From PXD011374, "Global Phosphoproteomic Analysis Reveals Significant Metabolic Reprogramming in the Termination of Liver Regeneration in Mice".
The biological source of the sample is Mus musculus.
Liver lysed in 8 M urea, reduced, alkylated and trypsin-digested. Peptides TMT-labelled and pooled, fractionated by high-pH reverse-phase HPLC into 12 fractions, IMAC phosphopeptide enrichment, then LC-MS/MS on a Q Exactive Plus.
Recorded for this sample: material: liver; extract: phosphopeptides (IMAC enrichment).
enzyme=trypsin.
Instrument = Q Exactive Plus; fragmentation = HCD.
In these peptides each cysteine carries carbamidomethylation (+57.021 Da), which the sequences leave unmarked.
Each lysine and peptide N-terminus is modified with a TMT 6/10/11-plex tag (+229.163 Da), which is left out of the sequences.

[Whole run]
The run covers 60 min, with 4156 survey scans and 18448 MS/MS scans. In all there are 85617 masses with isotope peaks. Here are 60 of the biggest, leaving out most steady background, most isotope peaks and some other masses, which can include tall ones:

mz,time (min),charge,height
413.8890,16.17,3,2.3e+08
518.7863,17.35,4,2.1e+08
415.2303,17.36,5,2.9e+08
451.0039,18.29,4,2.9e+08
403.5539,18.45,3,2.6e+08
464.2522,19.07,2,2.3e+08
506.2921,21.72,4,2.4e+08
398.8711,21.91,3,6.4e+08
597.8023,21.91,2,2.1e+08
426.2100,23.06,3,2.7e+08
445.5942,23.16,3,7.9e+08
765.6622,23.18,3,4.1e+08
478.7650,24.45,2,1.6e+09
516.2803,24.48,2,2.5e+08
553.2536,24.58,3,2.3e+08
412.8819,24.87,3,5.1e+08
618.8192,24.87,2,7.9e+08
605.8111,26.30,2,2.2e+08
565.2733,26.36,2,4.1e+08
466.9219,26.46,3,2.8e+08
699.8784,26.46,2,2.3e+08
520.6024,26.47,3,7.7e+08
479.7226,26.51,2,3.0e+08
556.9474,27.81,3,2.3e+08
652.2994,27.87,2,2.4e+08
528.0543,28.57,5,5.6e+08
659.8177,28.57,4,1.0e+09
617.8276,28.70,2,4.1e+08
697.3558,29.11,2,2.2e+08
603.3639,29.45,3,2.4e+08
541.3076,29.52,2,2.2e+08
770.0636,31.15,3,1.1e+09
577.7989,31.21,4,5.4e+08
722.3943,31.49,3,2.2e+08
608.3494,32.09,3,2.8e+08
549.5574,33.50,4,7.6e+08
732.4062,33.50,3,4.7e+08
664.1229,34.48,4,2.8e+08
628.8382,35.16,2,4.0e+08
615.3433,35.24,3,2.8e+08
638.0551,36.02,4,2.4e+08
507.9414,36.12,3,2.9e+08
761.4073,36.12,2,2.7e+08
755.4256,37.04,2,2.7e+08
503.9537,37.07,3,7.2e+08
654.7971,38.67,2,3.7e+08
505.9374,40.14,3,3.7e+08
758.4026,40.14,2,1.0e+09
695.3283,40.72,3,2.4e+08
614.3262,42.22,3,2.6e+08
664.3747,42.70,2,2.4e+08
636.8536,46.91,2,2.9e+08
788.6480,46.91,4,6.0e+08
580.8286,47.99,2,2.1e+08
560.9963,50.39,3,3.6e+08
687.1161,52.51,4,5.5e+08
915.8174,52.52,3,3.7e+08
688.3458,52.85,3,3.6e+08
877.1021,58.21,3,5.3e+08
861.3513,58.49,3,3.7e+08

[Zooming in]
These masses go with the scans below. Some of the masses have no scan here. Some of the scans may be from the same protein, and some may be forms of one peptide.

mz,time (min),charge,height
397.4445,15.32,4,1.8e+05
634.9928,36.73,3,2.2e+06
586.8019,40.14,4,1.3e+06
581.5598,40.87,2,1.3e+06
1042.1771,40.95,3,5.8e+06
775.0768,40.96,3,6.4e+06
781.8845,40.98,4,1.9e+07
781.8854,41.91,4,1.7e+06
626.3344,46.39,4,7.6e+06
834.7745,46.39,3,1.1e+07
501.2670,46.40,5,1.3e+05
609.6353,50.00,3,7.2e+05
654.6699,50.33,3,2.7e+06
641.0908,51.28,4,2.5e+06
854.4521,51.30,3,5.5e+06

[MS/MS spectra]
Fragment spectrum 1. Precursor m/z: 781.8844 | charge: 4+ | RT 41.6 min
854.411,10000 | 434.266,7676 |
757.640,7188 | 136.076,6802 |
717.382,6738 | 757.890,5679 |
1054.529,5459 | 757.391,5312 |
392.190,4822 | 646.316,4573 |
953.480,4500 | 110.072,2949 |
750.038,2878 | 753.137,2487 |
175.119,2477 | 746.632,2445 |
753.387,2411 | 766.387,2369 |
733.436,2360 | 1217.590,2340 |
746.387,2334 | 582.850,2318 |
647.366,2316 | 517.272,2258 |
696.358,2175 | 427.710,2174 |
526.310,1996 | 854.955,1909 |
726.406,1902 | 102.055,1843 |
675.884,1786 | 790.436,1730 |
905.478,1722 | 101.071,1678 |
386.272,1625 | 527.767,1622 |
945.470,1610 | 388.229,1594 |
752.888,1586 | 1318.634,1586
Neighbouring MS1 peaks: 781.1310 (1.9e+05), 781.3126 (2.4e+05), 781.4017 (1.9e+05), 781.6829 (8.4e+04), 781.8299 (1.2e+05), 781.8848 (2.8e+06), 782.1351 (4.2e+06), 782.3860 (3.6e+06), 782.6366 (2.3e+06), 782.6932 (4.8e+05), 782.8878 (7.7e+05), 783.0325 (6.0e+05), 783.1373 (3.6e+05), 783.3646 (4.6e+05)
What each peak is:
* 175.119 = y1
* 388.229 = y3
* 517.272 = y4
* 646.316 = y5
* 392.190 = y6^2+
* 854.411 = y7
* 427.710 = y7^2+
* 953.480 = y8
* 1054.529 = y9
* 527.767 = y9^2+
* 1217.590 = y10
* 1318.634 = y11
* 386.272 = b1
* 696.358 = b10^2+
* 434.266 = b6-98^2+
* 526.310 = b8-98^2+
* 582.850 = b9-98^2+
* 647.366 = b10-98^2+
* 675.884 = b11-98^2+
* 726.406 = b12-98^2+
* 766.387 = b12-18^2+
* 790.436 = b13-98^2+
* 854.955 = b14-98^2+
* 905.478 = b15-98^2+
* 945.470 = b15-18^2+
* 757.391 = p-98^4+
* 101.071 = immonium Q
* 102.055 = immonium E
* 110.072 = immonium H
* 136.076 = immonium Y
* 757.640 = p-98^4+ iso1
* 757.890 = p-98^4+ iso2
Likeliest peptide: RPLTTS[Phospho]PSLEGTQETYTVAHEENVR, probability 75% / RPLTT[Phospho]SPSLEGTQETYTVAHEENVR, probability 10% / RPLT[Phospho]TSPSLEGTQETYTVAHEENVR, probability 10%
The doubt is over which residue is modified.

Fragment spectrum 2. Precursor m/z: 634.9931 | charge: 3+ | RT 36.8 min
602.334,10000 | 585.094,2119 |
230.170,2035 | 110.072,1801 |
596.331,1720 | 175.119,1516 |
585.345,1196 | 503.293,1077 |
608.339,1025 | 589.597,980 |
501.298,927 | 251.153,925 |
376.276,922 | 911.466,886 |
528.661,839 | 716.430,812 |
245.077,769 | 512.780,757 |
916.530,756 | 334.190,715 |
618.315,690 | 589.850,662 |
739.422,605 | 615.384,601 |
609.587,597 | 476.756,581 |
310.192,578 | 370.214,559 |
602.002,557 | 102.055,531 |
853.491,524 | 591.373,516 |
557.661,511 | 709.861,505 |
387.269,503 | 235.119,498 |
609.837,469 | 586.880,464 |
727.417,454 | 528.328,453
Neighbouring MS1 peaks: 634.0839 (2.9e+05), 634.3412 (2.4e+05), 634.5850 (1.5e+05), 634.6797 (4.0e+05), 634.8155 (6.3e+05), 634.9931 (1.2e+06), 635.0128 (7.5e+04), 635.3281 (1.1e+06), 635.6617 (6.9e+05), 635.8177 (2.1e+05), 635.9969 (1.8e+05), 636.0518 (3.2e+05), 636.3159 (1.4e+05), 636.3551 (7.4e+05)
What each peak is:
* 175.119 = y1
* 387.269 = y3
* 615.384 = y5
* 716.430 = y6
* 853.491 = y7
* 501.298 = b2
* 251.153 = b2^2+
* 334.190 = b4-98^2+
* 476.756 = b7-98^2+
* 709.861 = b11-98^2+
* 602.334 = p-98^3+
* 102.055 = immonium E
* 110.072 = immonium H
* 230.170 = tag ion
Likeliest peptide: RDPS[Phospho]VGEHTVEVLR, probability 99%

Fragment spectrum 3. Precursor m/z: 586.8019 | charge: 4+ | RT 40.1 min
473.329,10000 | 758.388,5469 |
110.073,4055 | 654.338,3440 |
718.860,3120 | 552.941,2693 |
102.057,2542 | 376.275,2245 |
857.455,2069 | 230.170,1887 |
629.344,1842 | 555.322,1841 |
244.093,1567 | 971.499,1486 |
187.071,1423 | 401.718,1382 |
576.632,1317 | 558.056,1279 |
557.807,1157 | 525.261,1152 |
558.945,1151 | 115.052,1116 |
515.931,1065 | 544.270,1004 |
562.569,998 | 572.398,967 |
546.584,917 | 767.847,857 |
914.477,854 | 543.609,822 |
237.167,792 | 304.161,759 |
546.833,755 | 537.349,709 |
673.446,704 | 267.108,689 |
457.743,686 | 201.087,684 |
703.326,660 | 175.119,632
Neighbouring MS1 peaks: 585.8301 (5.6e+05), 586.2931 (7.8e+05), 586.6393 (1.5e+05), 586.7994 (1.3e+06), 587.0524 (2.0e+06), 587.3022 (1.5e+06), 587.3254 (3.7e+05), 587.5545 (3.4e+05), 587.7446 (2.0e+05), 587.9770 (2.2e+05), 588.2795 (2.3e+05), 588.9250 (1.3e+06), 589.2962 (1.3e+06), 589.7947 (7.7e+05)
What each peak is:
* 376.275 = y1
* 473.329 = y2
* 237.167 = y2^2+
* 572.398 = y3
* 673.446 = y4
* 703.326 = b7^2+
* 767.847 = b8^2+
* 654.338 = b7-98^2+
* 718.860 = b8-98^2+
* 110.073 = immonium H
* 230.170 = tag ion
Likeliest peptide: EMEKS[Phospho]FDEHTVPK, probability 99%

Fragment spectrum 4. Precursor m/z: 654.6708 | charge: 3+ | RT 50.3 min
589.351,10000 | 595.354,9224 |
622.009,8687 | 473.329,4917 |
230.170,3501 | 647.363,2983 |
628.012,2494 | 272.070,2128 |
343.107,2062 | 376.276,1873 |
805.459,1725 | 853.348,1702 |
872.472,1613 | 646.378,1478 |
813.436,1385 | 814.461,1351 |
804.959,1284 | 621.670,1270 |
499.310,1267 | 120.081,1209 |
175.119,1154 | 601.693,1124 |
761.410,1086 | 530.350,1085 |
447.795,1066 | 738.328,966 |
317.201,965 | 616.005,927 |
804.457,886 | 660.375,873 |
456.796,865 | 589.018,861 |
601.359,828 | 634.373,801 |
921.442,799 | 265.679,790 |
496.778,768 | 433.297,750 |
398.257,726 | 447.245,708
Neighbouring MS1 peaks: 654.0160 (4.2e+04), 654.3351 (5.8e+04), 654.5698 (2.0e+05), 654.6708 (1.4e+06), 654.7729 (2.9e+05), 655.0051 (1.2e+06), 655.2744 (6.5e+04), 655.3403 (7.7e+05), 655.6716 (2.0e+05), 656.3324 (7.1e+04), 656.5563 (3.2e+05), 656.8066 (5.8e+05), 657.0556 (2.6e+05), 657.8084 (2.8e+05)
What each peak is:
* 376.276 = y1
* 473.329 = y2
* 447.245 = y5^2+
* 496.778 = y6^2+
* 317.201 = b1
* 398.257 = y5-98^2+
* 447.795 = y6-98^2+
* 634.373 = y9-98^2+
* 499.310 = b3-98
* 646.378 = b4-98
* 872.472 = b6-98
* 622.009 = p-98^3+
* 120.081 = immonium F
* 230.170 = tag ion
Likeliest peptide: SIS[Phospho]FPEVPRS[Phospho]PK, probability 98%

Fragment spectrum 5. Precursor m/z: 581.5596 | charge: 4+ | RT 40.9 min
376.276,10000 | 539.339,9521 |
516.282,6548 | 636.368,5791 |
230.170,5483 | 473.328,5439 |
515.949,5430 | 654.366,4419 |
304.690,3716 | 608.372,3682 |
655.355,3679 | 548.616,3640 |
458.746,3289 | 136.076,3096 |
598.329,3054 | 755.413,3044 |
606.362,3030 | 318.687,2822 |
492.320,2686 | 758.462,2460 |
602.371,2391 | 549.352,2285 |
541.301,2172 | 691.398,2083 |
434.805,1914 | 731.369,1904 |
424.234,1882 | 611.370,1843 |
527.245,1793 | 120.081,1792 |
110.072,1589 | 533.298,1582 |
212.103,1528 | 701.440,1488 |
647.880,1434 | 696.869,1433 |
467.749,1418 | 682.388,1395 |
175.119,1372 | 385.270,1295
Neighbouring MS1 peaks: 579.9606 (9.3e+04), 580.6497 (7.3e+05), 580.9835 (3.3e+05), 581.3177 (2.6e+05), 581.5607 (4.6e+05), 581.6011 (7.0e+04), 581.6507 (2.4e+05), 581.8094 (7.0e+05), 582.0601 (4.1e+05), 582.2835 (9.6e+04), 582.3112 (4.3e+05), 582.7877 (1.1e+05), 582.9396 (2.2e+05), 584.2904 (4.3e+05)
What each peak is:
* 376.276 = y1
* 539.339 = y2
* 654.366 = y3
* 755.413 = y4
* 541.301 = b5^2+
* 598.329 = b6^2+
* 655.355 = b7^2+
* 385.270 = b3-98^2+
* 434.805 = b4-98^2+
* 492.320 = b5-98^2+
* 606.362 = b7-98^2+
* 696.869 = b8-18^2+
* 136.076 = immonium Y
* 230.170 = tag ion
Likeliest peptide: KLS[Phospho]VDNNTSATDYK, probability 99%

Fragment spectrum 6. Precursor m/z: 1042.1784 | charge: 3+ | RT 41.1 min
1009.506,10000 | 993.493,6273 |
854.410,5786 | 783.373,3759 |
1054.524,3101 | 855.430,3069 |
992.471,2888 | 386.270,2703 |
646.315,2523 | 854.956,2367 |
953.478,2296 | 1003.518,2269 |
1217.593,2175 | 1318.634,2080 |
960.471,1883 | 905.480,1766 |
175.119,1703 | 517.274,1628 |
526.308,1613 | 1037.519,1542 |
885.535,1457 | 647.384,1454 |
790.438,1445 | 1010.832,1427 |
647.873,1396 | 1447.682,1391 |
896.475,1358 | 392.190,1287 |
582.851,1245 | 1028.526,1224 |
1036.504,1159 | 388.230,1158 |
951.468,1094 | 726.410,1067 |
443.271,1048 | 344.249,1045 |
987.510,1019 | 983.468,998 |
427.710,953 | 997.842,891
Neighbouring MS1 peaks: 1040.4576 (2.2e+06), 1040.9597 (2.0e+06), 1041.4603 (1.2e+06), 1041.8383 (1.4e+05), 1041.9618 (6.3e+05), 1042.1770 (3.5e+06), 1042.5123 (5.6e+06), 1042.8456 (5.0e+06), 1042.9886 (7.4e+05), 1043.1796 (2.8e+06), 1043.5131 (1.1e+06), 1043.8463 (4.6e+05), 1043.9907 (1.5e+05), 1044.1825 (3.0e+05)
What each peak is:
* 175.119 = y1
* 388.230 = y3
* 517.274 = y4
* 646.315 = y5
* 783.373 = y6
* 392.190 = y6^2+
* 854.410 = y7
* 427.710 = y7^2+
* 953.478 = y8
* 1054.524 = y9
* 1217.593 = y10
* 1318.634 = y11
* 1447.682 = y12
* 386.270 = b1
* 885.535 = b6
* 443.271 = b6^2+
* 526.308 = b8-98^2+
* 582.851 = b9-98^2+
* 726.410 = b12-98^2+
* 790.438 = b13-98^2+
* 854.956 = b14-98^2+
* 905.480 = b15-98^2+
* 1036.504 = p-17^3+
Likeliest peptide: RPLTTSPS[Phospho]LEGTQETYTVAHEENVR, probability 98%

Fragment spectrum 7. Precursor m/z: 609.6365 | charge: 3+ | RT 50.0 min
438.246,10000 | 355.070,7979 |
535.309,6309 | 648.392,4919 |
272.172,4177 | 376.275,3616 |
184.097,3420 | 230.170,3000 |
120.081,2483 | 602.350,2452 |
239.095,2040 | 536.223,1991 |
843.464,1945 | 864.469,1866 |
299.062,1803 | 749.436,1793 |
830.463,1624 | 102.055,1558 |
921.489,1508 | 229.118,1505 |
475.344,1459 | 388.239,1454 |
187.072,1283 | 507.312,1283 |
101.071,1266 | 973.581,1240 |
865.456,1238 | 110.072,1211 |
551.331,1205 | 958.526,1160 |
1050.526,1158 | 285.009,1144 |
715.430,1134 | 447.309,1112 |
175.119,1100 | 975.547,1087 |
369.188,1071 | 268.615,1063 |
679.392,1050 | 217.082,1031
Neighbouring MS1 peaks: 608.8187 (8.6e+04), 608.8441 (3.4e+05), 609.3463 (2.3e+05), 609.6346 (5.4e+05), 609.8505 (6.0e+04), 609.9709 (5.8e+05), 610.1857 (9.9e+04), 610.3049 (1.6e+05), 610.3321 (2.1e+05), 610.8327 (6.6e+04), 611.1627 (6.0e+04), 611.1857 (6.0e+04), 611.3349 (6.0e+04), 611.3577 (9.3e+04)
What each peak is:
* 175.119 = y1
* 272.172 = y2
* 536.223 = y4
* 268.615 = y4^2+
* 388.239 = b2
* 535.309 = b3
* 648.392 = b4
* 749.436 = b5
* 864.469 = b6
* 921.489 = b7
* 1050.526 = b8
* 438.246 = y4-98
* 551.331 = y5-98
* 679.392 = y6-98
* 865.456 = y8-98
* 507.312 = a3
* 187.072 = GE internal
* 217.082 = TD internal
* 101.071 = immonium Q
* 102.055 = immonium E
* 120.081 = immonium F
* 230.170 = tag ion
Likeliest peptide: ASFITDGEQLPS[Phospho]PR, probability 99%

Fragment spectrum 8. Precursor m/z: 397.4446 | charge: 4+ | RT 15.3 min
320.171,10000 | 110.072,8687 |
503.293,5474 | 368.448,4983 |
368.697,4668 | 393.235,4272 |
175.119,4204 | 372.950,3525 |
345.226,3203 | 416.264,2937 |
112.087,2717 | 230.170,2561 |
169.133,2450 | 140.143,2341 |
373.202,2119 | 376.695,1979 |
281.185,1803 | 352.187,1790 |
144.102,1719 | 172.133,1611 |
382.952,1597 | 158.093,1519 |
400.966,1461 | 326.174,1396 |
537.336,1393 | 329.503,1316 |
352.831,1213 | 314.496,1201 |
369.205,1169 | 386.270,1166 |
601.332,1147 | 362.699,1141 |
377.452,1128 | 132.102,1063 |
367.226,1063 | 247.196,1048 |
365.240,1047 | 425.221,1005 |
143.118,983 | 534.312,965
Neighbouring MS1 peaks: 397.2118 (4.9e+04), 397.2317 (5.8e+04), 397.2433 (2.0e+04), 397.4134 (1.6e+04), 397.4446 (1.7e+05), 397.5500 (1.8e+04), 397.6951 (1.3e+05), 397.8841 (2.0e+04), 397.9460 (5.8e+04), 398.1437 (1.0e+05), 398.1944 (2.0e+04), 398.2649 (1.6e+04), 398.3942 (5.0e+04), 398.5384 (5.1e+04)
What each peak is:
* 175.119 = y1
* 345.226 = y3
* 416.264 = y4
* 503.293 = y5
* 369.205 = y7^2+
* 386.270 = b1
* 158.093 = y1-17
* 376.695 = b4-98^2+
* 425.221 = b5-98^2+
* 372.950 = p-98^4+
* 110.072 = immonium H
* 112.087 = immonium R-17
* 230.170 = tag ion
* 373.202 = p-98^4+ iso1
Likeliest peptide: RHS[Phospho]CPHSAGIR, probability 99%

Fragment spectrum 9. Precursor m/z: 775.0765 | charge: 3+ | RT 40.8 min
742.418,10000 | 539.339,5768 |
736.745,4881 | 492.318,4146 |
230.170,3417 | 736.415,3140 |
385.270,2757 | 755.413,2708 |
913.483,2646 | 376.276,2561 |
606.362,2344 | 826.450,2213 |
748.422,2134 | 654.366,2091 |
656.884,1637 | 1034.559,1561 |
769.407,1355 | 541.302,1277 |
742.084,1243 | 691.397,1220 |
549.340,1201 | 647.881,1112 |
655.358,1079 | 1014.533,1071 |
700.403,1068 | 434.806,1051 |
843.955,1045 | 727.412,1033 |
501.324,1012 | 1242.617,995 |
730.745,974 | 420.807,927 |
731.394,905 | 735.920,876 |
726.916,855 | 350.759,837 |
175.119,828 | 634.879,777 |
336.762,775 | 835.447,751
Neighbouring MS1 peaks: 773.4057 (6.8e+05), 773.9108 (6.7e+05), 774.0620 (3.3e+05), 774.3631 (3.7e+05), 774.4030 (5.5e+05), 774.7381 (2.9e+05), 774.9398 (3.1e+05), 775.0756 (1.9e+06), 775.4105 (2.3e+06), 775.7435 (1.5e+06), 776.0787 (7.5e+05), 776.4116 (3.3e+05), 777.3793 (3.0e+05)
Same neutral mass as scan 5, in a different charge state and at about the same time. Recurring here: that scan's b5^2+, y1, y2, y3 and y4.
What each peak is:
* 376.276 = y1
* 539.339 = y2
* 654.366 = y3
* 755.413 = y4
* 826.450 = y5
* 913.483 = y6
* 1014.533 = y7
* 1242.617 = y9
* 350.759 = b2^2+
* 541.302 = b5^2+
* 385.270 = b3-98^2+
* 434.806 = b4-98^2+
* 492.318 = b5-98^2+
* 549.340 = b6-98^2+
* 606.362 = b7-98^2+
* 656.884 = b8-98^2+
* 700.403 = b9-98^2+
* 735.920 = b10-98^2+
* 843.955 = b12-98^2+
* 742.418 = p-98^3+
* 769.407 = p-17^3+
* 230.170 = tag ion
Likeliest peptide: KLS[Phospho]VDNNTSATDYK, probability 99%

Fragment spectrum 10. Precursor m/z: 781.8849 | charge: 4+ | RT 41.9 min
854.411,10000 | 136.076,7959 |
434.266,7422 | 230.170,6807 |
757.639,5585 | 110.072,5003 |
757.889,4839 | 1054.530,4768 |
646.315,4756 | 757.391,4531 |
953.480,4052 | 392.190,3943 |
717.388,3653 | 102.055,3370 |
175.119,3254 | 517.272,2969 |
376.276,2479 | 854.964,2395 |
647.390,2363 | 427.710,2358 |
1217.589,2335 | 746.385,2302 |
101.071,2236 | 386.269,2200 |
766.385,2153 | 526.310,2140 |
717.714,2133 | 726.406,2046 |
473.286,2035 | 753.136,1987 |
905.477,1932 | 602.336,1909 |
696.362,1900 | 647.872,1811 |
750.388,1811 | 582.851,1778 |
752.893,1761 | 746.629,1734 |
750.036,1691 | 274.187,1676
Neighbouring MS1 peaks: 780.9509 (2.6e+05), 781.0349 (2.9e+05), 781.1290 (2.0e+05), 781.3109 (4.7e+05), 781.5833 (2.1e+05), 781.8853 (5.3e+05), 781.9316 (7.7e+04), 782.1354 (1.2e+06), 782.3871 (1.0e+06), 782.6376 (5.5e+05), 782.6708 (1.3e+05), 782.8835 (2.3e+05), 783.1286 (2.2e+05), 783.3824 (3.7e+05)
Same neutral mass as scan 6, in a different charge state. A modification may sit on another residue here, which would move the fragments between the two sites. Recurring here: that scan's y4, y5, y6^2+, y7, y7^2+, y8, y9 and y10.
What each peak is:
* 175.119 = y1
* 274.187 = y2
* 517.272 = y4
* 646.315 = y5
* 392.190 = y6^2+
* 854.411 = y7
* 427.710 = y7^2+
* 953.480 = y8
* 1054.530 = y9
* 1217.589 = y10
* 386.269 = b1
* 696.362 = b10^2+
* 434.266 = b6-98^2+
* 526.310 = b8-98^2+
* 582.851 = b9-98^2+
* 726.406 = b12-98^2+
* 766.385 = b12-18^2+
* 854.964 = b14-98^2+
* 905.477 = b15-98^2+
* 757.391 = p-98^4+
* 101.071 = immonium Q
* 102.055 = immonium E
* 110.072 = immonium H
* 136.076 = immonium Y
* 230.170 = tag ion
* 757.639 = p-98^4+ iso1
* 757.889 = p-98^4+ iso2
Likeliest peptide: RPLTTS[Phospho]PSLEGTQETYTVAHEENVR, probability 75% / RPLTT[Phospho]SPSLEGTQETYTVAHEENVR, probability 10% / RPLT[Phospho]TSPSLEGTQETYTVAHEENVR, probability 10%
The doubt is over which residue is modified.

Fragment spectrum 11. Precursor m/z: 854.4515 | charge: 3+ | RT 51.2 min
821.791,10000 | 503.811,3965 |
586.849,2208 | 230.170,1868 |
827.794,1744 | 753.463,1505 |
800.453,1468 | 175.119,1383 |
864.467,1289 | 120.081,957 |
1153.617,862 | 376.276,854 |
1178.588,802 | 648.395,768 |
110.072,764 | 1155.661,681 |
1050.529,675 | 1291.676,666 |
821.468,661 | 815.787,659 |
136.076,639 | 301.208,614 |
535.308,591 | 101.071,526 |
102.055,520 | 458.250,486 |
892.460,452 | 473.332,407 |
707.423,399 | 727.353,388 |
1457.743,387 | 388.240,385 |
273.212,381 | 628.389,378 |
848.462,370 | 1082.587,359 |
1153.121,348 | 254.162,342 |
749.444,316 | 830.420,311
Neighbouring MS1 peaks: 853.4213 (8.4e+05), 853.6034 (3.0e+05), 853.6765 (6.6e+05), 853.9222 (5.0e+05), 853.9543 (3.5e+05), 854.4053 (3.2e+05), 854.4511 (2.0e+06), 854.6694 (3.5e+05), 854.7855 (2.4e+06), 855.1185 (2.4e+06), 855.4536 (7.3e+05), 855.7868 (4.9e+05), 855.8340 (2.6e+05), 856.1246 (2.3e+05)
Relative to scan 7, the neutral mass is about 734.45 Da heavier. The peaks in common include scan 7's b2, b3, b4, b5, b6, b8 and y1.
What each peak is:
* 175.119 = y1
* 753.463 = y7
* 503.811 = y9^2+
* 301.208 = b1
* 388.240 = b2
* 535.308 = b3
* 648.395 = b4
* 749.444 = b5
* 864.467 = b6
* 1050.529 = b8
* 1178.588 = b9
* 1291.676 = b10
* 586.849 = y11-98^2+
* 707.423 = y13-98^2+
* 800.453 = y15-98^2+
* 1457.743 = b12-98
* 273.212 = a1
* 821.791 = p-98^3+
* 254.162 = PR internal
* 101.071 = immonium Q
* 102.055 = immonium E
* 120.081 = immonium F
* 230.170 = tag ion
Likeliest peptide: ASFITDGEQLPS[Phospho]PRPAPLLSR, probability 99%

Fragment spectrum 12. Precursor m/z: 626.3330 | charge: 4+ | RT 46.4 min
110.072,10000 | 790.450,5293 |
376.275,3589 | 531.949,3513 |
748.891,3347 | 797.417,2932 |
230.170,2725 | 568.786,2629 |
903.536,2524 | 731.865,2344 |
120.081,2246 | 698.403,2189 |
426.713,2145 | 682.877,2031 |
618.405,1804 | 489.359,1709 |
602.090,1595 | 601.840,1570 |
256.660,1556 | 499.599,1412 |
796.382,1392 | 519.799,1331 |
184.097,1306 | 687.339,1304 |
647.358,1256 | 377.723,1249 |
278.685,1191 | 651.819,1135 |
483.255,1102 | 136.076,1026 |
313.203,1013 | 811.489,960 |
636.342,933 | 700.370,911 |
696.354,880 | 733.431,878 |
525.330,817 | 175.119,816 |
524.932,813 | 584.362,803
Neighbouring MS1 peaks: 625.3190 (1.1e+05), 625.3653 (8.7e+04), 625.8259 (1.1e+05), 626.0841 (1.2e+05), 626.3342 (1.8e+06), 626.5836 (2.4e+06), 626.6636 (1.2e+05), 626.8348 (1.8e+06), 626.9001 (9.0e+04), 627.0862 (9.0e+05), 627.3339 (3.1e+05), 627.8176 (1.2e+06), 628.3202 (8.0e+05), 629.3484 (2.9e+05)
What each peak is:
* 376.275 = y1
* 489.359 = y2
* 618.405 = y3
* 733.431 = y4
* 790.450 = y5
* 903.536 = y6
* 687.339 = y17^3+
* 426.713 = b5^2+
* 483.255 = b6^2+
* 568.786 = b8^2+
* 696.354 = b11^2+
* 731.865 = b12^2+
* 256.660 = b3-98^2+
* 313.203 = b4-98^2+
* 377.723 = b5-98^2+
* 519.799 = b8-98^2+
* 651.819 = b10-18^2+
* 647.358 = b11-98^2+
* 682.877 = b12-98^2+
* 601.840 = p-98^4+
* 110.072 = immonium H
* 230.170 = tag ion
* 602.090 = p-98^4+ iso1
Likeliest peptide: RGS[Phospho]LELGNPSAAHLGDELK, probability 99%

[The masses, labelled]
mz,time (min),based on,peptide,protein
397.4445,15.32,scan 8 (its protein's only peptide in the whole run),RHS[Phospho]CPHSAGIR,Zc2hc1c (rests on one peptide)
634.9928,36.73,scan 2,RDPS[Phospho]VGEHTVEVLR,Amacr
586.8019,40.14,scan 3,EMEKS[Phospho]FDEHTVPK,Svil
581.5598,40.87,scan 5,KLS[Phospho]VDNNTSATDYK,Svil
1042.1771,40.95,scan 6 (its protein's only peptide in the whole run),RPLTTSPS[Phospho]LEGTQETYTVAHEENVR,Mcrip2 (rests on one peptide)
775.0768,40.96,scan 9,KLS[Phospho]VDNNTSATDYK,Svil
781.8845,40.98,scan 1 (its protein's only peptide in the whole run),RPLTTS[Phospho]PSLEGTQETYTVAHEENVR (site uncertain),Mcrip2 (rests on one peptide)
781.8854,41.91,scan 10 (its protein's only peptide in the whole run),RPLTTS[Phospho]PSLEGTQETYTVAHEENVR (site uncertain),Mcrip2 (rests on one peptide)
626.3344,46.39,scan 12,RGS[Phospho]LELGNPSAAHLGDELK,Svil
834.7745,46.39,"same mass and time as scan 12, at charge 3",RGS[Phospho]LELGNPSAAHLGDELK,Svil
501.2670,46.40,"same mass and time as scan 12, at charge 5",RGS[Phospho]LELGNPSAAHLGDELK,Svil
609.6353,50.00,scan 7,ASFITDGEQLPS[Phospho]PR,Amacr
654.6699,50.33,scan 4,SIS[Phospho]FPEVPRS[Phospho]PK,Svil
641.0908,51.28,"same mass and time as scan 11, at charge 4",ASFITDGEQLPS[Phospho]PRPAPLLSR,Amacr
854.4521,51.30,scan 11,ASFITDGEQLPS[Phospho]PRPAPLLSR,Amacr

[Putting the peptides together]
- Scans 2, 7 and 11: 3 peptides of Alpha-methylacyl-CoA racemase (Amacr, O09174). These scans cover residues 312-332 and 341-354 of its 381 residues.
- Scans 3, 4, 5, 9 and 12: 4 peptides of Supervillin (Svil, Q8K4L3). These scans cover residues 218-229, 662-674, 855-868 and 958-976 of its 2170 residues.